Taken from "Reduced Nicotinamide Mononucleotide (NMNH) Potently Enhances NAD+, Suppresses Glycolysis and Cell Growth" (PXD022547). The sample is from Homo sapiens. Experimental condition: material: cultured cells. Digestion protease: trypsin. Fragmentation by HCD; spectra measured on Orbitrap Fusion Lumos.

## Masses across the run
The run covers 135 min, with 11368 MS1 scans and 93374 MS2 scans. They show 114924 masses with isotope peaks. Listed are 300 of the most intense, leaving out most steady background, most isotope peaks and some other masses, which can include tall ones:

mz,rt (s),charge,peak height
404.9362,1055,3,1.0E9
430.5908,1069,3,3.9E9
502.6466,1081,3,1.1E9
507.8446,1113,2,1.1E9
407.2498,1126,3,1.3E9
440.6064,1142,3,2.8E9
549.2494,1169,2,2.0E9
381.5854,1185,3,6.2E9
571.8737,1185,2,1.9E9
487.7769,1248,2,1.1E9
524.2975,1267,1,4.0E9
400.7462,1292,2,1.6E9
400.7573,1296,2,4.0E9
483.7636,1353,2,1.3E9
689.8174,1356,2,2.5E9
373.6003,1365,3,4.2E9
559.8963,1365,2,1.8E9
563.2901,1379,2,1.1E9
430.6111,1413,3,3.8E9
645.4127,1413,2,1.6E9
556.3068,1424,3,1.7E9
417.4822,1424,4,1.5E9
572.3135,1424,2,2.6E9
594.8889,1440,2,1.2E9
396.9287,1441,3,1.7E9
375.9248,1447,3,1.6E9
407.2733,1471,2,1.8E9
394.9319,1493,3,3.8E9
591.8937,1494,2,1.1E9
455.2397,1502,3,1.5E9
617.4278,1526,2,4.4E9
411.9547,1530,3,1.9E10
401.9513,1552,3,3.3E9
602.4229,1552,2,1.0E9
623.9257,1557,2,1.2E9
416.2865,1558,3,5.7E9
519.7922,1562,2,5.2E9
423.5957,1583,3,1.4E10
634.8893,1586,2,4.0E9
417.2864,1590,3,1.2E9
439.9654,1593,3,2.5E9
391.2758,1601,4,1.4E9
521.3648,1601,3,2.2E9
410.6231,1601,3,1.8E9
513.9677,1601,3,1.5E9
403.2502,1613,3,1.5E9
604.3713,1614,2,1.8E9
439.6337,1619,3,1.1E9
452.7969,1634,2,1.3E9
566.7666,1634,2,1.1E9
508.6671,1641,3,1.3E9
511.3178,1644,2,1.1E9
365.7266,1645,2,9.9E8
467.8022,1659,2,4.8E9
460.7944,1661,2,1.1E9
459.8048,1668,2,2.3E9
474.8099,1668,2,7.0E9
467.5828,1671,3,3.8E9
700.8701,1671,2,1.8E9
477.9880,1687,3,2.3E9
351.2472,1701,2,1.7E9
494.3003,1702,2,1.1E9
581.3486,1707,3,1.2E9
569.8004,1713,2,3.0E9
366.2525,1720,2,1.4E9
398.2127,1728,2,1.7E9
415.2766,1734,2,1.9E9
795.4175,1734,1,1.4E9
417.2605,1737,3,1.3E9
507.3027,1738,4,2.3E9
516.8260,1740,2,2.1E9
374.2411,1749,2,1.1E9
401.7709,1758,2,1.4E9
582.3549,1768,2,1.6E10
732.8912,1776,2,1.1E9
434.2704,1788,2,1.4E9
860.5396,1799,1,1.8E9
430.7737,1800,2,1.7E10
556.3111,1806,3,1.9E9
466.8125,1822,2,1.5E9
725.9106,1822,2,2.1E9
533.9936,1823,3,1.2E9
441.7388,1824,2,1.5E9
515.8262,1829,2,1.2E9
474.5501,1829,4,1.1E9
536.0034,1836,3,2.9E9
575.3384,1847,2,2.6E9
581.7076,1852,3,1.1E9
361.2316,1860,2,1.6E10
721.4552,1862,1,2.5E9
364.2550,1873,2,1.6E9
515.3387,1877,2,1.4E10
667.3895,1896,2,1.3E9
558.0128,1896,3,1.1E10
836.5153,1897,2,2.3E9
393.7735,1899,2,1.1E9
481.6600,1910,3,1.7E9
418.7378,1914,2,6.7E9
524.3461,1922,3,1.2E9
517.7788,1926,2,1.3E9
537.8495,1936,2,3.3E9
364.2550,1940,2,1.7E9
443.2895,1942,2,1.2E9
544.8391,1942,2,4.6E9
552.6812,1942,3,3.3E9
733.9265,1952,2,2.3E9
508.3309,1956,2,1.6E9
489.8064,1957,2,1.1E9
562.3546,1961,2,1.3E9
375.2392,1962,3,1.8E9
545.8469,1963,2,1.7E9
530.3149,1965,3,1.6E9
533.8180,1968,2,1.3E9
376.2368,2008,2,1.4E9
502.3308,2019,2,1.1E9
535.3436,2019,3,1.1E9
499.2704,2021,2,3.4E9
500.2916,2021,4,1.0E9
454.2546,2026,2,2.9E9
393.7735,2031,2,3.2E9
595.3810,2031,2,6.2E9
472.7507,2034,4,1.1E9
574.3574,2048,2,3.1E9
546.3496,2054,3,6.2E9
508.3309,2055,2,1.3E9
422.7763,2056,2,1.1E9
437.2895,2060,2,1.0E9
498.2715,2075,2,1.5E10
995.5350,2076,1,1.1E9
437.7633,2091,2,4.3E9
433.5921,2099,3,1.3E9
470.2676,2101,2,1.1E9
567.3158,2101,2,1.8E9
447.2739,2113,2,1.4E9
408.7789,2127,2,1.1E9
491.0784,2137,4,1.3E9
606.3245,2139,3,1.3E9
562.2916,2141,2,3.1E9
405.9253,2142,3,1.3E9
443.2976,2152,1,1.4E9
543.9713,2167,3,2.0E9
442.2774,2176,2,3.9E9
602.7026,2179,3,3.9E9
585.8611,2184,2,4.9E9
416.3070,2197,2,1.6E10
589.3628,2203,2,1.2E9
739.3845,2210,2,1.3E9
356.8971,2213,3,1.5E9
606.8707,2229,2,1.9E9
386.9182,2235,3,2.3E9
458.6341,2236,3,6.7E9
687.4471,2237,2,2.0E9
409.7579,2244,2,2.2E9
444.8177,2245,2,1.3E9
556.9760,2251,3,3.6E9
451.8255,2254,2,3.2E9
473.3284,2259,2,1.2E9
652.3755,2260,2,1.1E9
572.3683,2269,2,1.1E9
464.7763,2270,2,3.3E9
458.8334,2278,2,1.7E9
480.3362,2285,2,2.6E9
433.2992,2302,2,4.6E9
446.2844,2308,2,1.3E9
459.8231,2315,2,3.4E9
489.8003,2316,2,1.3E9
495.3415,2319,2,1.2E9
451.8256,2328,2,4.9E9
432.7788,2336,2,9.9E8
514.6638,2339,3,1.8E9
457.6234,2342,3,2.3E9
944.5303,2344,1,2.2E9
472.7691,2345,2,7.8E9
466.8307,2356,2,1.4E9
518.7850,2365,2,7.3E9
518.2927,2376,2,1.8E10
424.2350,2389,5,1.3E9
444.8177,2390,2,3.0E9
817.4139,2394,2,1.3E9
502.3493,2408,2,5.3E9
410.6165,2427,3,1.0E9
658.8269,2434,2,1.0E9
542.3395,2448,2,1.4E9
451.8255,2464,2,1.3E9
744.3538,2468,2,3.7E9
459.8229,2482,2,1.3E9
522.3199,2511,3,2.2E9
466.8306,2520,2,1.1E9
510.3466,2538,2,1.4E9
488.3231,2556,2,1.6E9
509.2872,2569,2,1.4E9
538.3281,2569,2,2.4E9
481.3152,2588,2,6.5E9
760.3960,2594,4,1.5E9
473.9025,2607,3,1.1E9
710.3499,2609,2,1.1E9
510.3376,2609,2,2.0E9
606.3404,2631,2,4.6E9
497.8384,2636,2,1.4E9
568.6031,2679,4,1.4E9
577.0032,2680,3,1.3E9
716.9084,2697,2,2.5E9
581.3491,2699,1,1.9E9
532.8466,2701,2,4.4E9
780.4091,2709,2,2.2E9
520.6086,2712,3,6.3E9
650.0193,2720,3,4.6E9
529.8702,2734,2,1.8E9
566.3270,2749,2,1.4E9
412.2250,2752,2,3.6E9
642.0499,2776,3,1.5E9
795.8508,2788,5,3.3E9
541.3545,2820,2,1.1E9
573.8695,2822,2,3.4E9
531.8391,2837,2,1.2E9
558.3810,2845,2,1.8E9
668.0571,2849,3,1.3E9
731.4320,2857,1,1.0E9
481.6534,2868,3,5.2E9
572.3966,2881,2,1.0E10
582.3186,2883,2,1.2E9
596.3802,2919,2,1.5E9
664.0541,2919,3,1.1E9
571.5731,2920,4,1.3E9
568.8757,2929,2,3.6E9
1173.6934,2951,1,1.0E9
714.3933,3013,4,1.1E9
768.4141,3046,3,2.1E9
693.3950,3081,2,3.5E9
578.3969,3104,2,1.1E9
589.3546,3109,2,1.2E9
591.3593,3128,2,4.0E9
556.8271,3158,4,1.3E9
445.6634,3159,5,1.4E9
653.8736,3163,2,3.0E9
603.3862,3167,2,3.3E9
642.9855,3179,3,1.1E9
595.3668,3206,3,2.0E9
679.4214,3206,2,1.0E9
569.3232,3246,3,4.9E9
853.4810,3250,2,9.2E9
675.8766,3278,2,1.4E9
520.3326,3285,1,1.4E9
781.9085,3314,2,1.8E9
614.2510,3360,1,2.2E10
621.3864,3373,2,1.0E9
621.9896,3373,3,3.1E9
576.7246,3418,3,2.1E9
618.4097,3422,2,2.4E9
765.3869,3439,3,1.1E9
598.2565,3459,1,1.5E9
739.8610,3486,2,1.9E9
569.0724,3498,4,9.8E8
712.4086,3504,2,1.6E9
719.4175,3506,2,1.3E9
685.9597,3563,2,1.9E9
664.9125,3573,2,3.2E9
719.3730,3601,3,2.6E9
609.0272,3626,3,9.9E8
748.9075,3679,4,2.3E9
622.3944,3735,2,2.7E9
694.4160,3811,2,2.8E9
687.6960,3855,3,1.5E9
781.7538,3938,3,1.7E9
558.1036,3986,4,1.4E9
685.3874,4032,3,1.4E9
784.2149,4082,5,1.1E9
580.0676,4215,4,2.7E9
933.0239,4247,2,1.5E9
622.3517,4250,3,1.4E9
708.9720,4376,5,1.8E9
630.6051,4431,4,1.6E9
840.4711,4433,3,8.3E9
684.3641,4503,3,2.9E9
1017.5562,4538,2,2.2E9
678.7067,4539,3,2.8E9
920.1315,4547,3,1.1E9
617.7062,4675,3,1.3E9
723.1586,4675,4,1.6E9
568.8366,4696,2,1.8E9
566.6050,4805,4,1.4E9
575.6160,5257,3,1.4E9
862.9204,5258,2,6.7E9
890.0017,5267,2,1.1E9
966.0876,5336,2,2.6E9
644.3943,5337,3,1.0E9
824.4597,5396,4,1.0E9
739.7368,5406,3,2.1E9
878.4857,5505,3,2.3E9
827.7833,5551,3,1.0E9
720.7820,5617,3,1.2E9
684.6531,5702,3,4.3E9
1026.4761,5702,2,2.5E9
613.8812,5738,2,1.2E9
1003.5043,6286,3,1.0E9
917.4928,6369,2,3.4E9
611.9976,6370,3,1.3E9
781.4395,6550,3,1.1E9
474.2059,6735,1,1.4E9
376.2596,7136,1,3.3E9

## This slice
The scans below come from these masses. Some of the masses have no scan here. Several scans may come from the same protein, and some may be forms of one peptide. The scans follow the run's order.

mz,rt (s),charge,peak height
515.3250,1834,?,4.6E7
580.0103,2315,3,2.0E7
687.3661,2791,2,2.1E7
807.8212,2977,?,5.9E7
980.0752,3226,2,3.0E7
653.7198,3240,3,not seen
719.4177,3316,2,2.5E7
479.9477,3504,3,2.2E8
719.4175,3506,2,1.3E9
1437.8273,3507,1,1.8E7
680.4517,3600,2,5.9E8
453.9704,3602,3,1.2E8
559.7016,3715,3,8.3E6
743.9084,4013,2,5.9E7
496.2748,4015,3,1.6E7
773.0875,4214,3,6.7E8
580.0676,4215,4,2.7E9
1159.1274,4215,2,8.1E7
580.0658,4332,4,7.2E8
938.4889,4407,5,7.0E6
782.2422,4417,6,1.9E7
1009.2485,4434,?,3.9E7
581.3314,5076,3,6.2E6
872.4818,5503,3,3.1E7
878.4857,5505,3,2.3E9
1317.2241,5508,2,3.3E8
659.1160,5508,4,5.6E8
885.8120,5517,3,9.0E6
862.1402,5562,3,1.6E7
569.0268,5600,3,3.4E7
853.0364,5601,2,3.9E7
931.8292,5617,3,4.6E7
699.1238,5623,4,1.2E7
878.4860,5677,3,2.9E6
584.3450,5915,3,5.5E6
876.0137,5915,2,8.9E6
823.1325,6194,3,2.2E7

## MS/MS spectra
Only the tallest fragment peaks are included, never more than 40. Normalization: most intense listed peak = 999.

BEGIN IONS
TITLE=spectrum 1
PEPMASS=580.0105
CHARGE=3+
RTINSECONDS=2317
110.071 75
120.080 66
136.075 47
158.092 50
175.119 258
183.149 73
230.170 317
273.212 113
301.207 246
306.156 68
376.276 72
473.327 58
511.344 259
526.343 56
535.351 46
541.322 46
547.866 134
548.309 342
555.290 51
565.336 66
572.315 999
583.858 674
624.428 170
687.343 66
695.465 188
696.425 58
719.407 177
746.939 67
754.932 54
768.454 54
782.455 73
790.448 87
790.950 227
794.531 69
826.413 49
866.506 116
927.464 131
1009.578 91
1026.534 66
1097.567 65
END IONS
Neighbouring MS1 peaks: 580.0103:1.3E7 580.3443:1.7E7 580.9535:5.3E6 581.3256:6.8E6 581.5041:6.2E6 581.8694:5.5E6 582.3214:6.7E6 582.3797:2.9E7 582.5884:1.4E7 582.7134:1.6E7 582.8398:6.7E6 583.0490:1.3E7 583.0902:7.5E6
Candidate: [+229.1629]-APIIAVTRN[+0.9840]PQTAR
Conf.: 99%
Other possibilities: none
Peak annotations: 572.315 -> y5, 583.858 -> b9^2, 230.170 -> whole tag, 511.344 -> b3, 175.119 -> y1, 301.207 -> b1, 695.465 -> b5, 719.407 -> y13^2, 624.428 -> b4, 927.464 -> y8-17, 273.212 -> a1, 782.455 -> b13^2, 794.531 -> b6, 746.939 -> b12^2, 687.343 -> y6, 1026.534 -> y9-17, 1097.567 -> y10-17, 526.343 -> b8^2, 555.290 -> y5-17, 158.092 -> y1-17, 826.413 -> y7-17

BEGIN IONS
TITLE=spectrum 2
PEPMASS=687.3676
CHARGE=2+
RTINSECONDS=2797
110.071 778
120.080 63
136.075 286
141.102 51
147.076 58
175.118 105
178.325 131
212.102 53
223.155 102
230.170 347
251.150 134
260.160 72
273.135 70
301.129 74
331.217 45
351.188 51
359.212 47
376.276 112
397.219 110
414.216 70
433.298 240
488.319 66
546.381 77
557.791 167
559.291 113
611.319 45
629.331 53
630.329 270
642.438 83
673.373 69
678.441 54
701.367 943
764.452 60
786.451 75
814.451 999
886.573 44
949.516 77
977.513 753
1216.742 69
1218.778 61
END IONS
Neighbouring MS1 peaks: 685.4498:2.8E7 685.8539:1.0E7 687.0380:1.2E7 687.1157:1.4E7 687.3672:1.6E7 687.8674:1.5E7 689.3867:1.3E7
Candidate: [+229.1629]-EAEAAIYHLQ
Conf.: 99%
Other possibilities: none
Peak annotations: 814.451 -> b6, 701.367 -> b5, 110.071 -> immonium H, 977.513 -> b7, 230.170 -> whole tag, 136.075 -> immonium Y, 630.329 -> b4, 557.791 -> b8^2, 251.150 -> internal HL, 559.291 -> b3, 397.219 -> y3, 223.155 -> internal HL-28, 949.516 -> a7, 786.451 -> a6, 301.129 -> internal YH, 260.160 -> y2, 273.135 -> internal YH-28, 414.216 -> internal IYH, 673.373 -> y5, 147.076 -> y1, 359.212 -> b1, 331.217 -> a1

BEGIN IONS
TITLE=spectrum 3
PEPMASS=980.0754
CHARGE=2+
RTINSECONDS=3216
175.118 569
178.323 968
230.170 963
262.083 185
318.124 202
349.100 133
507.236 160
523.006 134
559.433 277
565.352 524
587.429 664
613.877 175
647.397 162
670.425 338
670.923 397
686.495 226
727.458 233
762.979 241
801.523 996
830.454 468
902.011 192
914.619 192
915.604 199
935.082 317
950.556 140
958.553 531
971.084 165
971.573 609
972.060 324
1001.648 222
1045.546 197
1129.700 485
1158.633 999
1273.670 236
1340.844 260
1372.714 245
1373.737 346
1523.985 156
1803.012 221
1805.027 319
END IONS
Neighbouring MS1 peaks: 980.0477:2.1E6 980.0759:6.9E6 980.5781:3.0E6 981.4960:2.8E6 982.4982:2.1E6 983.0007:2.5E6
Candidate: [+229.1629]-K[+229.1629]VDLSQPLIATC[+57.0215]R
Conf.: 99%
Other possibilities: none
Peak annotations: 1158.633 -> y10, 801.523 -> b3, 230.170 -> whole tag, 587.429 -> b1, 971.573 -> prec-17^2, 175.118 -> y1, 565.352 -> b6^2, 1129.700 -> b6, 830.454 -> y7, 670.923 -> b8^2 isotope, 670.425 -> b8^2, 559.433 -> a1, 1372.714 -> y12, 1273.670 -> y11, 686.495 -> b2, 1001.648 -> b5, 318.124 -> y2-17, 1045.546 -> y9, 914.619 -> b4, 613.877 -> b7^2, 971.084 -> prec-18^2, 507.236 -> y4, 1523.985 -> b10

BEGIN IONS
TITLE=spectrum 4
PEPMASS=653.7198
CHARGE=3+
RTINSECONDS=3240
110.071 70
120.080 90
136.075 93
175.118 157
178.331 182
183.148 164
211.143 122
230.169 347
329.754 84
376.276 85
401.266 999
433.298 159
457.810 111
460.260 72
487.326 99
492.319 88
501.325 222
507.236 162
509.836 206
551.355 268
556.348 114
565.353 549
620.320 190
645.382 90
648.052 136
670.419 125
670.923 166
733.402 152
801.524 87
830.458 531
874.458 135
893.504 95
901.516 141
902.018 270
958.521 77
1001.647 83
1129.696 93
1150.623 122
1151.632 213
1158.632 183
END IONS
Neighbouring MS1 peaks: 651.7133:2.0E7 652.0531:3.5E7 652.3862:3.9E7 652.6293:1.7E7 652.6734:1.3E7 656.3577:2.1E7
The same neutral mass as scan 3, in a different charge state and at about the same time. Shared peaks include that scan's b5, b6, b6^2, b8^2, y1, y4, y7 and y10.
Candidate: [+229.1629]-K[+229.1629]VDLSQPLIATC[+57.0215]R
Conf.: 99%
Other possibilities: none
Peak annotations: 401.266 -> b3^2, 565.353 -> b6^2, 830.458 -> y7, 230.169 -> whole tag, 501.325 -> b5^2, 620.320 -> y5, 1158.632 -> y10, 670.923 -> b8^2 isotope, 183.148 -> internal PL-28, 507.236 -> y4, 175.118 -> y1, 733.402 -> y6, 648.052 -> prec-17^3, 670.419 -> b8^2, 211.143 -> internal PL, 556.348 -> b6-18^2, 457.810 -> b4^2, 1129.696 -> b6, 492.319 -> b5-18^2, 801.524 -> b3, 1001.647 -> b5, 958.521 -> y8

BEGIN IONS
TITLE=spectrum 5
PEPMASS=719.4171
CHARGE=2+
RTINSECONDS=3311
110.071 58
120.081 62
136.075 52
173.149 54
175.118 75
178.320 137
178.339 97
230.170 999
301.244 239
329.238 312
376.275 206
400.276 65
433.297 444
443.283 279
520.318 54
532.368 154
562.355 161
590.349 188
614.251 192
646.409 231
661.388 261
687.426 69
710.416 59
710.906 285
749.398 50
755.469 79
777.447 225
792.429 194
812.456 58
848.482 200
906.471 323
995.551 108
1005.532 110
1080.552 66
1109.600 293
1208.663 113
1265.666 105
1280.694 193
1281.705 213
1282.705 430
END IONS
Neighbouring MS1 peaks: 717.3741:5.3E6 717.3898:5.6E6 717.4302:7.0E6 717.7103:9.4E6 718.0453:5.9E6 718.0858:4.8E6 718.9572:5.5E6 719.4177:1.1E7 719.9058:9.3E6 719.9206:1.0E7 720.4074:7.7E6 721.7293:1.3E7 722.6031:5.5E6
Candidate: [+229.1629]-VNFAMNVGK[+229.1629]
Conf.: 99%
Other possibilities: none
Peak annotations: 230.170 -> whole tag, 433.297 -> y2, 906.471 -> b6, 329.238 -> b1, 1109.600 -> y8, 710.906 -> prec-17^2, 443.283 -> b2, 661.388 -> b4, 301.244 -> a1, 646.409 -> y4, 777.447 -> y5, 376.275 -> y1, 848.482 -> y6, 792.429 -> b5, 590.349 -> b3, 562.355 -> a3, 532.368 -> y3, 1005.532 -> b7, 995.551 -> y7, 120.081 -> immonium F, 710.416 -> prec-18^2

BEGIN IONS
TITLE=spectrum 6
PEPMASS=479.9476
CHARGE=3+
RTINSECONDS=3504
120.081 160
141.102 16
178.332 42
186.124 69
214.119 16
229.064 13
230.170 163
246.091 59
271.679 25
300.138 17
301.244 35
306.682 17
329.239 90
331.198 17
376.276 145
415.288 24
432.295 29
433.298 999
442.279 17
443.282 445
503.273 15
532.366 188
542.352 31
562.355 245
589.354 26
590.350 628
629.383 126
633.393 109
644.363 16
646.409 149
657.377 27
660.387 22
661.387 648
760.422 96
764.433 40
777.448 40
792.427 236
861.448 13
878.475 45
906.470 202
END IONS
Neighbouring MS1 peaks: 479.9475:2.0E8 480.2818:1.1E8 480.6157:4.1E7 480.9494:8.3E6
The same neutral mass as scan 5, in a different charge state, but 3 min later. Shared peaks include scan 5's b4, b5, b6, y1, y2, y3, y4 and y5.
Candidate: [+229.1629]-VNFAMNVGK[+229.1629]
Conf.: 99%
Other possibilities: none
Peak annotations: 433.298 -> y2, 661.387 -> b4, 590.350 -> b3, 443.282 -> b2, 562.355 -> a3, 792.427 -> b5, 906.470 -> b6, 532.366 -> y3, 230.170 -> whole tag, 120.081 -> immonium F, 646.409 -> y4, 376.276 -> y1, 629.383 -> y4-17, 633.393 -> a4, 760.422 -> y5-17, 329.239 -> b1, 186.124 -> internal NV-28, 246.091 -> internal MN, 878.475 -> a6, 777.448 -> y5, 764.433 -> a5, 301.244 -> a1, 415.288 -> a2, 214.119 -> internal NV, 644.363 -> b4-17

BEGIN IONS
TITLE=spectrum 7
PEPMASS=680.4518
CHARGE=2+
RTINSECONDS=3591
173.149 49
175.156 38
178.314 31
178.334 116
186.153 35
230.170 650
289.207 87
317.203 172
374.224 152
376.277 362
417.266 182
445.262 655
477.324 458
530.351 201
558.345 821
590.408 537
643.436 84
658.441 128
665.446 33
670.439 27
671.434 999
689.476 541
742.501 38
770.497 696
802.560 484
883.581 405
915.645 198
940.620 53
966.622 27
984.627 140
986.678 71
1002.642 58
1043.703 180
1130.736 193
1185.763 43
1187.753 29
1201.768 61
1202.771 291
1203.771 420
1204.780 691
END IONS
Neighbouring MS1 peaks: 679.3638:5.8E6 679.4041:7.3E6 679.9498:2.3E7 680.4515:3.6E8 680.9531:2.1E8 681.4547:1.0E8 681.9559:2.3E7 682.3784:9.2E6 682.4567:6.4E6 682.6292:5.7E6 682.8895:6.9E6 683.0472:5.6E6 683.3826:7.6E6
Candidate: [+229.1629]-SGAIIVLTK[+229.1629]
Conf.: 99%
Other possibilities: none
Peak annotations: 671.434 -> b5, 558.345 -> b4, 770.497 -> b6, 445.262 -> b3, 230.170 -> whole tag, 689.476 -> y4, 590.408 -> y3, 802.560 -> y5, 477.324 -> y2, 883.581 -> b7, 376.277 -> y1, 530.351 -> a4, 915.645 -> y6, 417.266 -> a3, 1043.703 -> y8, 317.203 -> b1, 374.224 -> b2, 984.627 -> b8, 289.207 -> a1, 643.436 -> a5, 986.678 -> y7, 742.501 -> a6, 966.622 -> b8-18

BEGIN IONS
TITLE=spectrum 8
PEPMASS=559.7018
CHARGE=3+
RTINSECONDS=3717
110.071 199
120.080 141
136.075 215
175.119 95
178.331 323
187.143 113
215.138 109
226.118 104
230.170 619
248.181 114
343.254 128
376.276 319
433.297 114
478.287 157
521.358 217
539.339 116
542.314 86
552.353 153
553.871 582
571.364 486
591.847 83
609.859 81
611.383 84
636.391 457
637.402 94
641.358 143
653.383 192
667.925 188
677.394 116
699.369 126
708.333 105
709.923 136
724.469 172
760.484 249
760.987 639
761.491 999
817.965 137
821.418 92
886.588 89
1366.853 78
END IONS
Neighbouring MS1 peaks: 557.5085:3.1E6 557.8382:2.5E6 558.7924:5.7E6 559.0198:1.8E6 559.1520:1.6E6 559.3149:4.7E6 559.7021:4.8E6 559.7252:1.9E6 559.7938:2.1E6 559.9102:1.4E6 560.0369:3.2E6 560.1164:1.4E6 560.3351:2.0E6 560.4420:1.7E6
Candidate: [+229.1629]-LLDLK[+229.1629]PYK[+229.1629]
Conf.: 99%
Other possibilities: none
Peak annotations: 230.170 -> whole tag, 553.871 -> y5^2, 571.364 -> b3, 636.391 -> y3, 376.276 -> y1, 521.358 -> b5^2, 136.075 -> immonium Y, 667.925 -> y7^2, 343.254 -> b1, 539.339 -> y2, 611.383 -> y6^2

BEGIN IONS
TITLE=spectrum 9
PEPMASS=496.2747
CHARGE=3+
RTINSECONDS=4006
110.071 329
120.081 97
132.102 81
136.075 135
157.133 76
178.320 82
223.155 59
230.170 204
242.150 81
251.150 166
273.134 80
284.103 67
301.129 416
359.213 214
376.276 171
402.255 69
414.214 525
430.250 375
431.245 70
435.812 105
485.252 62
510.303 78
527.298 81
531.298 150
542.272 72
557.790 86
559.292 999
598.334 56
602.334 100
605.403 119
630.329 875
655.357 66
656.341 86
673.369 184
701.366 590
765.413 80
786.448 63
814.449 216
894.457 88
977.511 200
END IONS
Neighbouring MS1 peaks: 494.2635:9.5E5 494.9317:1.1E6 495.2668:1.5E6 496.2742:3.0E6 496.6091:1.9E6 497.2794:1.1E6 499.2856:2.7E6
Against scan 2, the neutral mass is about 113.08 Da heavier. The peaks in common include that scan's b1, b3, b4, b5, b6, b7 and b8^2. Moved by the same mass: scan 2's y3 to 510.303 (y4 here), y5 to 786.448 (y6 here).
Candidate: [+229.1629]-EAEAAIYHLQL
Conf.: 99%
Other possibilities: none
Peak annotations: 559.292 -> b3, 630.329 -> b4, 701.366 -> b5, 414.214 -> internal IYH, 301.129 -> internal YH, 430.250 -> b2, 110.071 -> immonium H, 814.449 -> b6, 359.213 -> b1, 230.170 -> whole tag, 977.511 -> b7, 673.369 -> y5, 251.150 -> internal HL, 531.298 -> a3, 136.075 -> immonium Y, 602.334 -> a4, 557.790 -> b8^2, 656.341 -> y5-17, 132.102 -> y1, 527.298 -> internal IYHL, 242.150 -> y2-18, 273.134 -> internal YH-28, 510.303 -> y4, 542.272 -> internal YHLQ, 402.255 -> a2, 786.448 -> y6, 485.252 -> internal AIYH, 223.155 -> internal HL-28

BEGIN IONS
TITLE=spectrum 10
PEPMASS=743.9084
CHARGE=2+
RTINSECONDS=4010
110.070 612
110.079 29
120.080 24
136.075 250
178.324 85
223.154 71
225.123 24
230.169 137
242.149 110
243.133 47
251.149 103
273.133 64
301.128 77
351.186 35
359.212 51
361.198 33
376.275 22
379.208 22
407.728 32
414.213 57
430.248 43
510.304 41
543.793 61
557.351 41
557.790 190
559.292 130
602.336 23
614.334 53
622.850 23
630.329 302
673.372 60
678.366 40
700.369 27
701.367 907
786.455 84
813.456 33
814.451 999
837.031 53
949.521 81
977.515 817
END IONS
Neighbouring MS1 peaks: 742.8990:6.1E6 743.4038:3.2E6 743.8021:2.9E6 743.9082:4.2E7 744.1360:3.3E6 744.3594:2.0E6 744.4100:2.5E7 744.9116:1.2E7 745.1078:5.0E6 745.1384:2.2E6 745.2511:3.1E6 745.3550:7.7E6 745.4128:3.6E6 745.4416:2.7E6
The same neutral mass as scan 9, at another charge and at about the same time. Shared peaks include scan 9's b4, b5, b6, b7, b8^2, y4, y5 and y6.
Candidate: [+229.1629]-EAEAAIYHLQL
Conf.: 99%
Other possibilities: none
Peak annotations: 814.451 -> b6, 701.367 -> b5, 977.515 -> b7, 110.070 -> immonium H, 630.329 -> b4, 136.075 -> immonium Y, 557.790 -> b8^2, 230.169 -> whole tag, 559.292 -> b3, 242.149 -> y2-18, 251.149 -> internal HL, 786.455 -> y6, 949.521 -> a7, 301.128 -> internal YH, 223.154 -> internal HL-28, 273.133 -> internal YH-28, 673.372 -> y5, 414.213 -> internal IYH, 614.334 -> b9^2, 359.212 -> b1, 243.133 -> y2-17, 430.248 -> b2, 510.304 -> y4, 678.366 -> b10^2, 602.336 -> a4, 379.208 -> internal HLQ

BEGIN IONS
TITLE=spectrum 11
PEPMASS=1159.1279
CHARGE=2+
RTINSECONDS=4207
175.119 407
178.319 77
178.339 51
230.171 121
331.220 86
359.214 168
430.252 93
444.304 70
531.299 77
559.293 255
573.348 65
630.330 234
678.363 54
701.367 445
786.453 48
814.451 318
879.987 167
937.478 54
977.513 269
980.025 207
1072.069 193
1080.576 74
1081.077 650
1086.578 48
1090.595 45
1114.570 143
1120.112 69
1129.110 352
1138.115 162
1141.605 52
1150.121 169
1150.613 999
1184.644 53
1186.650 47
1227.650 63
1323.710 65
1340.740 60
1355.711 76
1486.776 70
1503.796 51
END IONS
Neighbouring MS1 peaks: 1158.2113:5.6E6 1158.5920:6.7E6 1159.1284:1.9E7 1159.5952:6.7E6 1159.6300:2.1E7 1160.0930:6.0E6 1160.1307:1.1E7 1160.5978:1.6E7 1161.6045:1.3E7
Relative to scan 9, this peptide measures about 830.44 Da heavier. Shared peaks include scan 9's b1, b2, b3, b4, b5, b6 and b7. Moved by the same mass: scan 9's y4 to 1340.740 (y10 here), y5 to 1503.796 (y11 here).
Candidate: [+229.1629]-EAEAAIYHLQLFEELRR
Conf.: 99%
Other possibilities: none
Peak annotations: 1150.613 -> prec-17^2, 701.367 -> b5, 175.119 -> y1, 814.451 -> b6, 977.513 -> b7, 559.293 -> b3, 630.330 -> b4, 980.025 -> y16^2, 1072.069 -> b16^2, 1150.121 -> prec-18^2, 359.214 -> b1, 879.987 -> y14^2, 1114.570 -> b8, 230.171 -> whole tag, 430.252 -> b2, 331.220 -> y2, 531.299 -> a3, 1355.711 -> b10, 1486.776 -> y11-17, 444.304 -> y3, 573.348 -> y4, 1323.710 -> y10-17, 1227.650 -> b9, 1340.740 -> y10, 678.363 -> b10^2, 937.478 -> b14^2, 1503.796 -> y11, 1086.578 -> a8, 786.453 -> a6, 1186.650 -> y9-17, 1090.595 -> y8

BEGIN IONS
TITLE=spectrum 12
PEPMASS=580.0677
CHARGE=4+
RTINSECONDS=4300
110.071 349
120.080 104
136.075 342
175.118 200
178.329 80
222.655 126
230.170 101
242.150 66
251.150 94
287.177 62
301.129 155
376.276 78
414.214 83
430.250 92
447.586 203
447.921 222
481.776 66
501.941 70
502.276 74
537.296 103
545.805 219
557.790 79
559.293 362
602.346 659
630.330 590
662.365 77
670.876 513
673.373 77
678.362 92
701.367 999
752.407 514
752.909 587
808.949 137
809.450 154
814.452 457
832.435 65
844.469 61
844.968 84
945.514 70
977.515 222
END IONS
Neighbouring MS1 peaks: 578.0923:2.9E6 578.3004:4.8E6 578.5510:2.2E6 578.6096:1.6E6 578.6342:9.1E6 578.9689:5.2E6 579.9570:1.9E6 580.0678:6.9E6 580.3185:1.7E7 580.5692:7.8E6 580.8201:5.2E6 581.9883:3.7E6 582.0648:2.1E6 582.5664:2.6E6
Same neutral mass as scan 11, at another charge, but 2 min later. The peaks in common include scan 11's b2, b3, b4, b5, b6, b7, b10^2 and y1.
Candidate: [+229.1629]-EAEAAIYHLQLFEELRR
Conf.: 99%
Other possibilities: none
Peak annotations: 701.367 -> b5, 602.346 -> y9^2, 630.330 -> b4, 752.909 -> y11^2 isotope, 752.407 -> y11^2, 670.876 -> y10^2, 814.452 -> b6, 559.293 -> b3, 110.071 -> immonium H, 136.075 -> immonium Y, 447.921 -> y10^3 isotope, 977.515 -> b7, 545.805 -> y8^2, 447.586 -> y10^3, 175.118 -> y1, 301.129 -> internal YH, 809.450 -> y12^2 isotope, 808.949 -> y12^2, 222.655 -> y3^2, 120.080 -> immonium F, 537.296 -> y8-17^2, 230.170 -> whole tag, 251.150 -> internal HL, 678.362 -> b10^2, 430.250 -> b2, 844.968 -> y13^2 isotope, 414.214 -> internal IYH, 557.790 -> b8^2, 662.365 -> y10-17^2, 673.373 -> a5, 502.276 -> y11^3 isotope, 945.514 -> y7-17, 501.941 -> y11^3, 242.150 -> internal LQ, 481.776 -> y7^2, 832.435 -> y6-17, 287.177 -> y4^2, 844.469 -> y13^2

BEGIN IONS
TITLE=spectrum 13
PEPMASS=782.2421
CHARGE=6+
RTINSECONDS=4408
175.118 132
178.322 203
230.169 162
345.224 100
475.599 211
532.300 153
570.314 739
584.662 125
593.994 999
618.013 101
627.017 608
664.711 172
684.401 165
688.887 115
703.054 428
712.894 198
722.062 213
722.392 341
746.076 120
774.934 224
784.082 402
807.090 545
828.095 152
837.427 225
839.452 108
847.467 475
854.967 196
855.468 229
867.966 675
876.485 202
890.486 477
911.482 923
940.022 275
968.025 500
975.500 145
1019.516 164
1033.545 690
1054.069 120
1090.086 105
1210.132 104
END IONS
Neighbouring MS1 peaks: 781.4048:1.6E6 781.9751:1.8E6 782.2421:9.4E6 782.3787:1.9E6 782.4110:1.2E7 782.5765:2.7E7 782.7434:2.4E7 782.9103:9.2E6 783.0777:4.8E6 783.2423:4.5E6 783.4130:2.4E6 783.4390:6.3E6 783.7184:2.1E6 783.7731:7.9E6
Candidate: K[+229.1629]PRPTRAEGSDVANAVLDGADC[+57.0215]IMLSGETAK[+229.1629]GDYPLEAVR
Conf.: 99%
Other possibilities: none
Peak annotations: 593.994 -> b15^3, 911.482 -> y15^2, 570.314 -> b14^3, 1033.545 -> y17^2, 867.966 -> y14^2, 627.017 -> b16^3, 968.025 -> y16^2, 890.486 -> b15^2, 847.467 -> y7, 703.054 -> b18^3, 784.082 -> b21^3, 722.392 -> b19^3 isotope, 940.022 -> b16^2, 855.468 -> b14^2 isotope, 837.427 -> b22^3, 774.934 -> y12^2, 722.062 -> b19^3, 475.599 -> b11^3, 712.894 -> b11^2, 854.967 -> b14^2, 664.711 -> b17^3, 684.401 -> y6, 1019.516 -> y9, 230.169 -> whole tag, 532.300 -> b13^3, 175.118 -> y1, 1054.069 -> b18^2, 688.887 -> y10^2, 839.452 -> y13^2, 1090.086 -> y18^2, 345.224 -> y3

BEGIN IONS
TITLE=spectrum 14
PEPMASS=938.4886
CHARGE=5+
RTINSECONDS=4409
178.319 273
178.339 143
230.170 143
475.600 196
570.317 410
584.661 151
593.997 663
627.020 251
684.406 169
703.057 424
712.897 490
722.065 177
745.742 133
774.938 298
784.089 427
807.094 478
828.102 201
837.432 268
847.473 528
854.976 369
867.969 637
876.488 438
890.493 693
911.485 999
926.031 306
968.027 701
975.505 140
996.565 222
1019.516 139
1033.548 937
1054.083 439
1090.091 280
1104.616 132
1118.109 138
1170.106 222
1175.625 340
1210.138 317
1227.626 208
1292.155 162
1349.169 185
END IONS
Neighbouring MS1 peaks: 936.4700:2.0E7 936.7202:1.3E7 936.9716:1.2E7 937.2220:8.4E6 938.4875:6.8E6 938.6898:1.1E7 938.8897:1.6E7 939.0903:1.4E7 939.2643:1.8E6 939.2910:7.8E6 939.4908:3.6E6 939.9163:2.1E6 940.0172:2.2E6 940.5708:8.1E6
Same neutral mass as scan 13, in a different charge state and at about the same time. Recurring here: scan 13's y7, y9, y12^2, y14^2, y15^2, y16^2, y17^2 and y18^2.
Candidate: K[+229.1629]PRPTRAEGSDVANAVLDGADC[+57.0215]IMLSGETAK[+229.1629]GDYPLEAVR
Conf.: 90%
Other possibilities: none
Peak annotations: 911.485 -> y15^2, 1033.548 -> y17^2, 968.027 -> y16^2, 890.493 -> b15^2, 593.997 -> b15^3, 867.969 -> y14^2, 847.473 -> y7, 712.897 -> b11^2, 1054.083 -> b18^2, 784.089 -> b21^3, 703.057 -> b18^3, 570.317 -> b14^3, 854.976 -> b14^2, 1175.625 -> b21^2, 774.938 -> y12^2, 1090.091 -> y18^2, 837.432 -> b22^3, 627.020 -> b16^3, 1170.106 -> y19^2, 996.565 -> b17^2, 1227.626 -> y20^2, 475.600 -> b11^3, 1349.169 -> y23^2, 722.065 -> b19^3, 684.406 -> y6, 230.170 -> whole tag, 1019.516 -> y9, 1118.109 -> b20^2, 745.742 -> b20^3

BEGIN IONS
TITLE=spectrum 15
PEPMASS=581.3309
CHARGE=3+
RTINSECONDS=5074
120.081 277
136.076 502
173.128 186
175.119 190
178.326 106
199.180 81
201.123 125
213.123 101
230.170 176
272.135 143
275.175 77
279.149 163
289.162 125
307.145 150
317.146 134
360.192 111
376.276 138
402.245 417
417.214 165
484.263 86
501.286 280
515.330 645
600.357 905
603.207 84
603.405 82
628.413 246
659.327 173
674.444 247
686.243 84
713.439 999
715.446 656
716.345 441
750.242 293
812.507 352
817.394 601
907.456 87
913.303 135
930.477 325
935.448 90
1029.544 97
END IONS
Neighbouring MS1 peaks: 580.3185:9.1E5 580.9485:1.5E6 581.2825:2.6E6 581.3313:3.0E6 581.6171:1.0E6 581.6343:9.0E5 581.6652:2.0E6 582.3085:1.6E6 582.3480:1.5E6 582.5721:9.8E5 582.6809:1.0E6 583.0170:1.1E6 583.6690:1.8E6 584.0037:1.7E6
Candidate: [+229.1629]-GDVVIVLTGWRPGSG
Conf.: 99%
Other possibilities: none
Peak annotations: 713.439 -> b5, 600.357 -> b4, 817.394 -> y8, 716.345 -> y7, 812.507 -> b6, 930.477 -> y9, 501.286 -> b3, 230.170 -> whole tag, 659.327 -> y6, 317.146 -> y4, 1029.544 -> y10

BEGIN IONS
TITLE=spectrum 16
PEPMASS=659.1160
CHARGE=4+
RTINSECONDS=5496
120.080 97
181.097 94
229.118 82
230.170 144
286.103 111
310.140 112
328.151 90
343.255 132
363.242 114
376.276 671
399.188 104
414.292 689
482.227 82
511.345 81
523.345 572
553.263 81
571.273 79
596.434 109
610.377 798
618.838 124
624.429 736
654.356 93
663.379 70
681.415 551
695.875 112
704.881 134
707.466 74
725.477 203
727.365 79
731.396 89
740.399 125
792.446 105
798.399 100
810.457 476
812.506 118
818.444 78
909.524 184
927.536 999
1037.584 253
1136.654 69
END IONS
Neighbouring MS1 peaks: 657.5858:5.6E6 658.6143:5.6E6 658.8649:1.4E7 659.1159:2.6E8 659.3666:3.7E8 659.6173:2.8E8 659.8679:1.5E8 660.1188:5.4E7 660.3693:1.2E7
Candidate: [+229.1629]-LAPITSDPTEATAVGAVEASFK[+229.1629]
Conf.: 99%
Other possibilities: none
Peak annotations: 927.536 -> b7, 610.377 -> y3, 624.429 -> b4, 414.292 -> b2, 376.276 -> y1, 523.345 -> y2, 681.415 -> y4, 810.457 -> y5, 1037.584 -> y8, 725.477 -> b5, 909.524 -> y6, 230.170 -> whole tag, 343.255 -> b1, 812.506 -> b6, 310.140 -> internal PTE-18, 596.434 -> a4, 792.446 -> y5-18, 399.188 -> internal PTEA, 120.080 -> immonium F, 328.151 -> internal PTE, 229.118 -> internal VE, 511.345 -> b3, 571.273 -> internal PTEATA, 707.466 -> b5-18, 1136.654 -> y9

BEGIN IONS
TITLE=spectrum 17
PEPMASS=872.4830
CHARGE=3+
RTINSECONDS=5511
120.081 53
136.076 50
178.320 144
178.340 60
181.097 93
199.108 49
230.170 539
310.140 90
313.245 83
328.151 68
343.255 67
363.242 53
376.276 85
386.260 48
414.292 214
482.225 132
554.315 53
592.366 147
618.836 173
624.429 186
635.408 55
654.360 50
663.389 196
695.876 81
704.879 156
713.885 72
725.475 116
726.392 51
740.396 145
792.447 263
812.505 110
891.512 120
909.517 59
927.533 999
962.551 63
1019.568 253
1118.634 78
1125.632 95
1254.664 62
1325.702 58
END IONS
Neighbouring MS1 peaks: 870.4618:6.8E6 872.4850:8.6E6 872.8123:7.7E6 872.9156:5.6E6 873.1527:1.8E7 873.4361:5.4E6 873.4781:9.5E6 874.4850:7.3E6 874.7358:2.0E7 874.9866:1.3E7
Compared with scan 16, the neutral mass is about 18.01 Da lighter. Shared peaks include that scan's b1, b2, b4, b5, b6, b7 and y1. Shifted by that mass: scan 16's y3 to 592.366, y5 to 792.447, y6 to 891.512, y8 to 1019.568, y9 to 1118.634.
Candidate: [+229.1629]-LAPITSDPTEATAVGAVEAS[-18.0106]FK[+229.1629]
Conf.: 90%
Other possibilities: none
Peak annotations: 927.533 -> b7, 230.170 -> whole tag, 792.447 -> y5, 1019.568 -> y8, 414.292 -> b2, 624.429 -> b4, 592.366 -> y3, 891.512 -> y6, 725.475 -> b5, 812.505 -> b6, 1125.632 -> b9, 181.097 -> internal PT-18, 310.140 -> internal PTE-18, 376.276 -> y1, 1118.634 -> y9, 328.151 -> internal PTE, 343.255 -> b1, 962.551 -> y7, 1254.664 -> b10, 909.517 -> b7-18, 1325.702 -> b11, 120.081 -> immonium F, 199.108 -> internal PT

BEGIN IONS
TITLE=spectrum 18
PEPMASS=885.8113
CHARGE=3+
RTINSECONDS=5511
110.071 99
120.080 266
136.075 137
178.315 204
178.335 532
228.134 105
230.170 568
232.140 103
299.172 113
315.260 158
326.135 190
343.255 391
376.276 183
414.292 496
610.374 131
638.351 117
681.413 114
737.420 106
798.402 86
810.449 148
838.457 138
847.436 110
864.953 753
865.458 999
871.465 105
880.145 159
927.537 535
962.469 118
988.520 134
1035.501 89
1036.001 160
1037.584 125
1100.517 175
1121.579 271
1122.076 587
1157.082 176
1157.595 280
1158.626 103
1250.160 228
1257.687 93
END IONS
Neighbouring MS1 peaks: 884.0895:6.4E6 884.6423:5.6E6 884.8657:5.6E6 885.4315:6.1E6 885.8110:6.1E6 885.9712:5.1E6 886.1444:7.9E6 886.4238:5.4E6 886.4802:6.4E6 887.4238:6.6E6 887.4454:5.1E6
Candidate: [+229.1629]-LAPITSDPTEATAVGAVEASFK[+229.1629], carrying a sodium ion in place of a proton (+21.982 Da) at an undetermined site
Conf.: 40%
Other possibilities: none of these - 60%
Peak annotations: 865.458 -> y15^2 isotope, 864.953 -> y15^2, 1122.076 -> y20^2 isotope, 230.170 -> whole tag, 927.537 -> b7, 414.292 -> b2, 343.255 -> b1, 1121.579 -> y20^2, 120.080 -> immonium F, 376.276 -> y1, 880.145 -> prec-17^3, 315.260 -> a1, 810.449 -> y5, 610.374 -> y3, 1037.584 -> y8, 681.413 -> y4, 299.172 -> internal AVGA, 228.134 -> internal AVG

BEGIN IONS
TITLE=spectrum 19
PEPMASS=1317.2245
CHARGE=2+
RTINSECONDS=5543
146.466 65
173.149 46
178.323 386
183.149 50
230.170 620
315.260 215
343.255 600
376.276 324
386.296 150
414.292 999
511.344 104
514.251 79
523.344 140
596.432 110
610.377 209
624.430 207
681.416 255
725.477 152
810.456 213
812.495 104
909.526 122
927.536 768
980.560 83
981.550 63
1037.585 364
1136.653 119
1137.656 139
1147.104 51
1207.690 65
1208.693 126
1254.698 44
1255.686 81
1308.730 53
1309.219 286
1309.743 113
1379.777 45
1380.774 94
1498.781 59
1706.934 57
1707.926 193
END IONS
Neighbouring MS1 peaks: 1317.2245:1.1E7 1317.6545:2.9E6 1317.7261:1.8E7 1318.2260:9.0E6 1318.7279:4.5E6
Same neutral mass as scan 16, in a different charge state. Shared peaks include scan 16's y1, y2, y3, y4, y5, y6, y8 and y9.
Candidate: [+229.1629]-LAPITSDPTEATAVGAVEASFK[+229.1629]
Conf.: 99%
Other possibilities: none
Peak annotations: 414.292 -> b2, 927.536 -> b7, 230.170 -> whole tag, 343.255 -> b1, 1037.585 -> y8, 376.276 -> y1, 681.416 -> y4, 315.260 -> a1, 810.456 -> y5, 610.377 -> y3, 624.430 -> b4, 725.477 -> b5, 386.296 -> a2, 523.344 -> y2, 1137.656 -> y9 isotope, 909.526 -> y6, 1136.653 -> y9, 596.432 -> a4, 511.344 -> b3, 980.560 -> y7, 514.251 -> internal PITSD, 1207.690 -> y10, 1308.730 -> y11, 1379.777 -> y12

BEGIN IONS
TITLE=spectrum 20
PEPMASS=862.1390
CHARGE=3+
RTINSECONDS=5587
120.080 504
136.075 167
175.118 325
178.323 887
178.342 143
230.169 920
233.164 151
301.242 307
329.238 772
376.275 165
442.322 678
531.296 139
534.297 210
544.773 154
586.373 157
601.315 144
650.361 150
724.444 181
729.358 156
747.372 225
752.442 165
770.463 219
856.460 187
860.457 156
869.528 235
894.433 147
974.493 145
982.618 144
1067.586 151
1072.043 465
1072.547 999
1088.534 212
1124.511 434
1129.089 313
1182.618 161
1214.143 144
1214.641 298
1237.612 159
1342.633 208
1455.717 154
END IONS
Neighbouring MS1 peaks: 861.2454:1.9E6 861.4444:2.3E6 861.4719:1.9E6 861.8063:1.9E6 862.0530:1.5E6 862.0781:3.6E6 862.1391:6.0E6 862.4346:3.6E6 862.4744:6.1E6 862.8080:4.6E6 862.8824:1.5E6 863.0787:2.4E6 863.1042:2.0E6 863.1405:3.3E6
Candidate: [+229.1629]-VLPGSSVLFLC[+57.0215]DMQEK[+229.1629]FR
Conf.: 99%
Other possibilities: none
Peak annotations: 1072.547 -> y16^2 isotope, 230.169 -> whole tag, 329.238 -> b1, 442.322 -> b2, 120.080 -> immonium F, 1072.043 -> y16^2, 175.118 -> y1, 301.242 -> a1, 869.528 -> b7, 770.463 -> b6, 534.297 -> y6^2, 1342.633 -> y8, 856.460 -> prec-17^3, 752.442 -> b6-18, 1182.618 -> y7, 1455.717 -> y9, 1067.586 -> y6, 982.618 -> b8

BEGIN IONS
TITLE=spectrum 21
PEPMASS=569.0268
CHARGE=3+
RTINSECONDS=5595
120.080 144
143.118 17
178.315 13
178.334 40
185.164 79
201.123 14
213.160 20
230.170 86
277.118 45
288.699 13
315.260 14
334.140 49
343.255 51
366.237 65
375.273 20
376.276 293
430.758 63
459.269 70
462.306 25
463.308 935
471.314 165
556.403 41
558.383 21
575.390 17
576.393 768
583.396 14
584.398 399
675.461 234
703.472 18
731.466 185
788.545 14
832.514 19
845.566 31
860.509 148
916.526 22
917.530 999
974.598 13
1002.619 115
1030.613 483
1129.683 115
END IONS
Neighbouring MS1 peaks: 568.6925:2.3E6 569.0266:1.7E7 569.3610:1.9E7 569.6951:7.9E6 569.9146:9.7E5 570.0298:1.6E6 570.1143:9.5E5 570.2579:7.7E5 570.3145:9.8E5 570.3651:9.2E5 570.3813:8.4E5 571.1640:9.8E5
Candidate: [+229.1629]-LGAIFELGVTVK[+229.1629]
Conf.: 60%
Other possibilities: [+229.1629]-LGAIFLEGVTVK[+229.1629] - 10%; none of these - 30%
Peak annotations (top candidate): 576.393 -> y3, 1030.613 -> b8, 584.398 -> b4, 376.276 -> y1, 675.461 -> y4, 731.466 -> b5, 471.314 -> b3, 860.509 -> b6, 120.080 -> immonium F, 1002.619 -> a8, 1129.683 -> b9, 230.170 -> whole tag, 343.255 -> b1, 277.118 -> internal FE, 556.403 -> a4, 845.566 -> y6, 558.383 -> y3-18, 832.514 -> a6, 703.472 -> a5, 315.260 -> a1, 201.123 -> internal VT, 288.699 -> y3^2

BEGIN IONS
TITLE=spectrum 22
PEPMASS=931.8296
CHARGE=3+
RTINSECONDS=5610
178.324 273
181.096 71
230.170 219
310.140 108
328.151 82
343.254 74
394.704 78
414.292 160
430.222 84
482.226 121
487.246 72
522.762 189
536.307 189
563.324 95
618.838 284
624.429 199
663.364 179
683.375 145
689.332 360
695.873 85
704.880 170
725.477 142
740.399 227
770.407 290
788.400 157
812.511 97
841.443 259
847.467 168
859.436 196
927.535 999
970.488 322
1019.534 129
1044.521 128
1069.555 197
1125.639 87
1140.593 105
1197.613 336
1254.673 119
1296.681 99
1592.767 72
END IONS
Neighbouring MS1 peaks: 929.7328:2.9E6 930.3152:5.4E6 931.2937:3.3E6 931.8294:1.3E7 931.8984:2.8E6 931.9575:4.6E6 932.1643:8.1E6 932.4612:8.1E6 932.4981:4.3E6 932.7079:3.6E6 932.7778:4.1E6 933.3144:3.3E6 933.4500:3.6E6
Relative to scan 16, the neutral mass is about 160.03 Da heavier. Shared peaks include that scan's b1, b2, b4, b5, b6 and b7. Moved by the same mass: that scan's y1 to 536.307 (y2 here), y2 to 683.375 (y3 here), y3 to 770.407 (y4 here), y4 to 841.443 (y5 here), y5 to 970.488 (y6 here).
Candidate: [+229.1629]-LAPITSDPTEATAVGAVEASFK[+229.1629]C[+57.0215]
Conf.: 99%
Other possibilities: none
Peak annotations: 927.535 -> b7, 1197.613 -> y9, 970.488 -> y6, 770.407 -> y4, 841.443 -> y5, 230.170 -> whole tag, 624.429 -> b4, 1069.555 -> y7, 536.307 -> y2, 414.292 -> b2, 683.375 -> y3, 725.477 -> b5, 1254.673 -> b10, 310.140 -> internal PTE-18, 1140.593 -> y8, 1296.681 -> y10, 812.511 -> b6, 1125.639 -> b9, 328.151 -> internal PTE, 343.254 -> b1

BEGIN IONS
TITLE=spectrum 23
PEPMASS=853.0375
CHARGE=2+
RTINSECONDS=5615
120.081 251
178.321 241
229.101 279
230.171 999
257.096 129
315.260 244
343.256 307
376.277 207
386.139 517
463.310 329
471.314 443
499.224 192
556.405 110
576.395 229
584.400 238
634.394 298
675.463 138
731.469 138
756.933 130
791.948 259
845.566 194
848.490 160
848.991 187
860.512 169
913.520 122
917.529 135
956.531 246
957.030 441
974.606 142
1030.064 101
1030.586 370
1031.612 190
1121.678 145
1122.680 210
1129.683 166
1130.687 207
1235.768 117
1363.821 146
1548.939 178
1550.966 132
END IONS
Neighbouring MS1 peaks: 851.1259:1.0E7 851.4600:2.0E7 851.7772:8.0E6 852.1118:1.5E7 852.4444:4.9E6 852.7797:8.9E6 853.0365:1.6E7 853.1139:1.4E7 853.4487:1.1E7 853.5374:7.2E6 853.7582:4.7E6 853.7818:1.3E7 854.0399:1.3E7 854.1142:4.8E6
Candidate: [+229.1629]-LGAIFLEGVTVK[+229.1629]
Conf.: 75%
Other possibilities: [+229.1629]-LGAIFELGVTVK[+229.1629] - 25%
Peak annotations (top candidate): 230.171 -> whole tag, 471.314 -> b3, 343.256 -> b1, 120.081 -> immonium F, 315.260 -> a1, 584.400 -> b4, 576.395 -> y3, 376.277 -> y1, 1130.687 -> b9 isotope, 1129.683 -> b9, 1121.678 -> y8, 974.606 -> y7, 675.463 -> y4, 731.469 -> b5, 556.405 -> a4

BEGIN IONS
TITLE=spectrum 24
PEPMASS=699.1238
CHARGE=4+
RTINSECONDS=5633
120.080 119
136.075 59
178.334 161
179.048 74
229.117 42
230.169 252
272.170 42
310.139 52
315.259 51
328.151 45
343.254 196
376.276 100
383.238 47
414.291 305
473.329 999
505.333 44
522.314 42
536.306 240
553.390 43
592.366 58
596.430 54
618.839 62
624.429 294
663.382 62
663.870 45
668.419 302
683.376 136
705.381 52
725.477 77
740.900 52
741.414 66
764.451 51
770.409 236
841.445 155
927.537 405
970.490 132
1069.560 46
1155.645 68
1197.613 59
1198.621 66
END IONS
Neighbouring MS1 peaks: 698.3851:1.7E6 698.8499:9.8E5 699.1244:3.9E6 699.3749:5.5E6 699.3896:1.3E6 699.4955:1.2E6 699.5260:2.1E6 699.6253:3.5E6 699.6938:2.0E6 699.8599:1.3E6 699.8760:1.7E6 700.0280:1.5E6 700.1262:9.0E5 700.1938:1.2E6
Same neutral mass as scan 22, in a different charge state and at about the same time. Recurring here: that scan's b7, y2, y3, y4, y5, y6, y7 and y9.
Candidate: [+229.1629]-LAPITSDPTEATAVGAVEASFK[+229.1629]C[+57.0215]
Conf.: 99%
Other possibilities: none
Peak annotations: 927.537 -> b7, 414.291 -> b2, 624.429 -> b4, 230.169 -> whole tag, 536.306 -> y2, 770.409 -> y4, 343.254 -> b1, 841.445 -> y5, 683.376 -> y3, 970.490 -> y6, 120.080 -> immonium F, 725.477 -> b5, 179.048 -> y1, 1198.621 -> y9 isotope, 1197.613 -> y9, 592.366 -> internal SFK[+229.1629], 596.430 -> a4, 310.139 -> internal PTE-18, 315.259 -> a1, 1069.560 -> y7, 328.151 -> internal PTE, 505.333 -> internal FK[+229.1629], 229.117 -> internal VE

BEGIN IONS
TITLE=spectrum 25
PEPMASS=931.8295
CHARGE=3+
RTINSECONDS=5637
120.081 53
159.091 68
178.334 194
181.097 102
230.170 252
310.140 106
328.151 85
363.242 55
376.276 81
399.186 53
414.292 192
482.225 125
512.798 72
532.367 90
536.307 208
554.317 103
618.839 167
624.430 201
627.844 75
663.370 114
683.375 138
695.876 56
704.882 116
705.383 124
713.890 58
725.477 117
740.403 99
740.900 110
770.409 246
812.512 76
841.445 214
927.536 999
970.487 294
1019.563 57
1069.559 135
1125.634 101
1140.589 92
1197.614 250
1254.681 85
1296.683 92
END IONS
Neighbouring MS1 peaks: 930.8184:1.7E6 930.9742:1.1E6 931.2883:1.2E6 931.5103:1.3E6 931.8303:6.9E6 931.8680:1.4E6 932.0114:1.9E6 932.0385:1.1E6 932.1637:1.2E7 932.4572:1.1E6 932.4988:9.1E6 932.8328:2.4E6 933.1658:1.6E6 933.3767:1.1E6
Same precursor as scan 22 and at about the same time. Shared peaks include that scan's y3, y4, y5, y6, y7, y8, y9 and y10.
Candidate: [+229.1629]-LAPITSDPTEATAVGAVEASFK[+229.1629]C[+57.0215]
Conf.: 99%
Other possibilities: none
Peak annotations: 927.536 -> b7, 970.487 -> y6, 230.170 -> whole tag, 1197.614 -> y9, 770.409 -> y4, 841.445 -> y5, 536.307 -> y2, 624.430 -> b4, 414.292 -> b2, 683.375 -> y3, 1069.559 -> y7, 725.477 -> b5, 310.140 -> internal PTE-18, 1125.634 -> b9, 1296.683 -> y10, 1140.589 -> y8, 1254.681 -> b10, 328.151 -> internal PTE, 812.512 -> b6, 399.186 -> internal PTEA, 120.081 -> immonium F

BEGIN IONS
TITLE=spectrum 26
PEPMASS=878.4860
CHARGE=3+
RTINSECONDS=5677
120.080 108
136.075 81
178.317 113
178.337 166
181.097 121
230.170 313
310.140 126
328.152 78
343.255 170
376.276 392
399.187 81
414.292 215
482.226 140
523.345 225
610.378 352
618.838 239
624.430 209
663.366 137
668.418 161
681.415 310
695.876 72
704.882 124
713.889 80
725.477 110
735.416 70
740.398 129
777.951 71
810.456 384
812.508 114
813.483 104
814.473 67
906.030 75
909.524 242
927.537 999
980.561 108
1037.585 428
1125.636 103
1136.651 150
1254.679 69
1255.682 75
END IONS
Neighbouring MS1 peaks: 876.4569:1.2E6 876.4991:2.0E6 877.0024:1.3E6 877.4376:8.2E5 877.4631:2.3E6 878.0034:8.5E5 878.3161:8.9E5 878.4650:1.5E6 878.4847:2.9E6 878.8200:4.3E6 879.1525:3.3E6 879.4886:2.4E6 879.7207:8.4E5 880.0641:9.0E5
The same neutral mass as scan 16, at another charge, but 3 min later. Shared peaks include that scan's y1, y2, y3, y4, y5, y6, y8 and y9.
Candidate: [+229.1629]-LAPITSDPTEATAVGAVEASFK[+229.1629]
Conf.: 99%
Other possibilities: none
Peak annotations: 927.537 -> b7, 1037.585 -> y8, 376.276 -> y1, 810.456 -> y5, 610.378 -> y3, 230.170 -> whole tag, 681.415 -> y4, 909.524 -> y6, 523.345 -> y2, 414.292 -> b2, 624.430 -> b4, 343.255 -> b1, 1136.651 -> y9, 310.140 -> internal PTE-18, 812.508 -> b6, 725.477 -> b5, 120.080 -> immonium F, 980.561 -> y7, 1125.636 -> b9, 399.187 -> internal PTEA, 328.152 -> internal PTE, 1255.682 -> b10 isotope, 1254.679 -> b10

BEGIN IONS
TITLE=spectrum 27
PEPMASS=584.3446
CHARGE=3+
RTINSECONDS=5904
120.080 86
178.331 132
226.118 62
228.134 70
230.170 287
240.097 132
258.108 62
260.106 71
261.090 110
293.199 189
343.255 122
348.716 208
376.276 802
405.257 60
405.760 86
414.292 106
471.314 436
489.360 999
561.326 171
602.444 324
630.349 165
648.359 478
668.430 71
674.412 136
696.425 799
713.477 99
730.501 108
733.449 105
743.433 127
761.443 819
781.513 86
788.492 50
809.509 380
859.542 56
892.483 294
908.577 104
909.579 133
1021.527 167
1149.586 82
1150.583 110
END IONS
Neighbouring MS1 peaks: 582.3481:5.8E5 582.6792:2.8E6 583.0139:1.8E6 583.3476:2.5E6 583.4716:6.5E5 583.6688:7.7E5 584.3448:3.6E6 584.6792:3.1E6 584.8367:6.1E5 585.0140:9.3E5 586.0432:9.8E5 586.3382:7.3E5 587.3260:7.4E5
Candidate: [+229.1629]-LSMSLMEQLLK[+229.1629]
Conf.: 99%
Other possibilities: none
Peak annotations: 489.360 -> y2, 761.443 -> b5, 376.276 -> y1, 648.359 -> b4, 602.444 -> y3, 892.483 -> b6, 230.170 -> whole tag, 561.326 -> b3, 1021.527 -> b7, 630.349 -> b4-18, 240.097 -> internal EQ-18, 743.433 -> b5-18, 343.255 -> b1, 261.090 -> internal ME, 1150.583 -> b8 isotope, 730.501 -> y4, 733.449 -> a5, 713.477 -> y4-17, 1149.586 -> b8, 258.108 -> internal EQ, 859.542 -> y5

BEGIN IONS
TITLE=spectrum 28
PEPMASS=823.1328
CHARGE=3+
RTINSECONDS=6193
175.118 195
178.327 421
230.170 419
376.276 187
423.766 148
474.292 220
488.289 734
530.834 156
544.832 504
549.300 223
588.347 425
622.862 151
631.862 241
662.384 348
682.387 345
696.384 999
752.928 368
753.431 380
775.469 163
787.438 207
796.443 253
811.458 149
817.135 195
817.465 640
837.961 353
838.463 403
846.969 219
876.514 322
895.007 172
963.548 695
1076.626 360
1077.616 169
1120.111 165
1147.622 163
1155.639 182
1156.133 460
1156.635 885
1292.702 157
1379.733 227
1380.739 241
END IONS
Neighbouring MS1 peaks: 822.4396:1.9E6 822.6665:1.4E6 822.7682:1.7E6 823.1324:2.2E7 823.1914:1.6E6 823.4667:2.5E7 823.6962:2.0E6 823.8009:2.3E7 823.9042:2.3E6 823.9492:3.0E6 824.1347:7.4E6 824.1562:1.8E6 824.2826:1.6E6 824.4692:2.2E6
Candidate: [+229.1629]-MK[+229.1629]QELSSELSTLLSSLSR
Conf.: 99%
Other possibilities: none
Peak annotations: 696.384 -> b8^2, 488.289 -> b4^2, 963.548 -> y9, 817.465 -> prec-17^3, 544.832 -> b5^2, 588.347 -> b6^2, 230.170 -> whole tag, 838.463 -> b11-17^2, 753.431 -> b9^2 isotope, 752.928 -> b9^2, 1076.626 -> y10, 837.961 -> b11-18^2, 662.384 -> y6, 876.514 -> y8, 796.443 -> b10^2, 1380.739 -> y13 isotope, 631.862 -> b7^2, 1379.733 -> y13, 549.300 -> y5, 846.969 -> b11^2, 787.438 -> b10-18^2, 817.135 -> prec-18^3, 175.118 -> y1, 775.469 -> y7, 1292.702 -> y12, 622.862 -> b7-18^2, 423.766 -> b3^2

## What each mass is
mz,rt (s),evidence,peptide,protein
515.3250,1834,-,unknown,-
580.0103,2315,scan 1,[+229.1629]-APIIAVTRN[+0.9840]PQTAR,PKM
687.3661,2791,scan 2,[+229.1629]-EAEAAIYHLQ,PKM
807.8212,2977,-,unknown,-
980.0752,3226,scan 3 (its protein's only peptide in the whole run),[+229.1629]-K[+229.1629]VDLSQPLIATC[+57.0215]R,TST (rests on one peptide)
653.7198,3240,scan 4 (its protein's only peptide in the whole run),[+229.1629]-K[+229.1629]VDLSQPLIATC[+57.0215]R,TST (rests on one peptide)
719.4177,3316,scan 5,[+229.1629]-VNFAMNVGK[+229.1629],PKM
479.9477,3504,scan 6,[+229.1629]-VNFAMNVGK[+229.1629],PKM
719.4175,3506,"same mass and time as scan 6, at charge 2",[+229.1629]-VNFAMNVGK[+229.1629],PKM
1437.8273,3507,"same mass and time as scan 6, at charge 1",[+229.1629]-VNFAMNVGK[+229.1629],PKM
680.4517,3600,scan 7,[+229.1629]-SGAIIVLTK[+229.1629],PKM
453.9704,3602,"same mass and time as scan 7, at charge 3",[+229.1629]-SGAIIVLTK[+229.1629],PKM
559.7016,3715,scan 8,[+229.1629]-LLDLK[+229.1629]PYK[+229.1629],RNGTT
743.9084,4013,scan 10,[+229.1629]-EAEAAIYHLQL,PKM
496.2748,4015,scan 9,[+229.1629]-EAEAAIYHLQL,PKM
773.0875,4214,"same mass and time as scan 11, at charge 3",[+229.1629]-EAEAAIYHLQLFEELRR,PKM
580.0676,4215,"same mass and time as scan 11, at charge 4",[+229.1629]-EAEAAIYHLQLFEELRR,PKM
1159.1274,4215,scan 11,[+229.1629]-EAEAAIYHLQLFEELRR,PKM
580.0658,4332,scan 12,[+229.1629]-EAEAAIYHLQLFEELRR,PKM
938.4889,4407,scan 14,K[+229.1629]PRPTRAEGSDVANAVLDGADC[+57.0215]IMLSGETAK[+229.1629]GDYPLEAVR,PKM
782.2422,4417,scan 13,K[+229.1629]PRPTRAEGSDVANAVLDGADC[+57.0215]IMLSGETAK[+229.1629]GDYPLEAVR,PKM
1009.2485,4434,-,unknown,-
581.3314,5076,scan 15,[+229.1629]-GDVVIVLTGWRPGSG,PKM
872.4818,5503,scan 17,[+229.1629]-LAPITSDPTEATAVGAVEAS[-18.0106]FK[+229.1629],PKM
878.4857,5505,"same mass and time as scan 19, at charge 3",[+229.1629]-LAPITSDPTEATAVGAVEASFK[+229.1629],PKM
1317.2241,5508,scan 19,[+229.1629]-LAPITSDPTEATAVGAVEASFK[+229.1629],PKM
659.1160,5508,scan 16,[+229.1629]-LAPITSDPTEATAVGAVEASFK[+229.1629],PKM
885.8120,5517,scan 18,[+229.1629]-LAPITSDPTEATAVGAVEASFK[+229.1629] with a sodium ion in place of a proton (+21.982 Da) (unlocalised) (only a guess),"PKM, if the peptide is right"
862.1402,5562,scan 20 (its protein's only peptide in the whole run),[+229.1629]-VLPGSSVLFLC[+57.0215]DMQEK[+229.1629]FR,ISOC2 (rests on one peptide)
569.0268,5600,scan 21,[+229.1629]-LGAIFELGVTVK[+229.1629] (uncertain),-
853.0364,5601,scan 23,[+229.1629]-LGAIFLEGVTVK[+229.1629] (uncertain),"RNGTT, if the peptide is right"
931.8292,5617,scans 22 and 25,[+229.1629]-LAPITSDPTEATAVGAVEASFK[+229.1629]C[+57.0215],PKM
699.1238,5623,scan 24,[+229.1629]-LAPITSDPTEATAVGAVEASFK[+229.1629]C[+57.0215],PKM
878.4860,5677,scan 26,[+229.1629]-LAPITSDPTEATAVGAVEASFK[+229.1629],PKM
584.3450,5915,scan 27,[+229.1629]-LSMSLMEQLLK[+229.1629],NUP188
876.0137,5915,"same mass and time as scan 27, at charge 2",[+229.1629]-LSMSLMEQLLK[+229.1629],NUP188
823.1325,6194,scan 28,[+229.1629]-MK[+229.1629]QELSSELSTLLSSLSR,NUP188

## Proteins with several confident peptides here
- Scans 1, 2, 5, 6, 7, 9, 10, 11, 12, 13, 14, 15, 16, 17, 19, 22, 24, 25 and 26: 10 peptides of Pyruvate kinase PKM (PKM, P14618). These scans cover residues 337-376, 384-423, 425-433, 448-461, 490-498 and 506-520 of its 531 residues. Scan 18 may belong here too.
- Scans 27 and 28: 2 peptides of Nucleoporin NUP188 (NUP188, Q5SRE5). These scans cover residues 1399-1409 and 1683-1700 of its 1749 residues.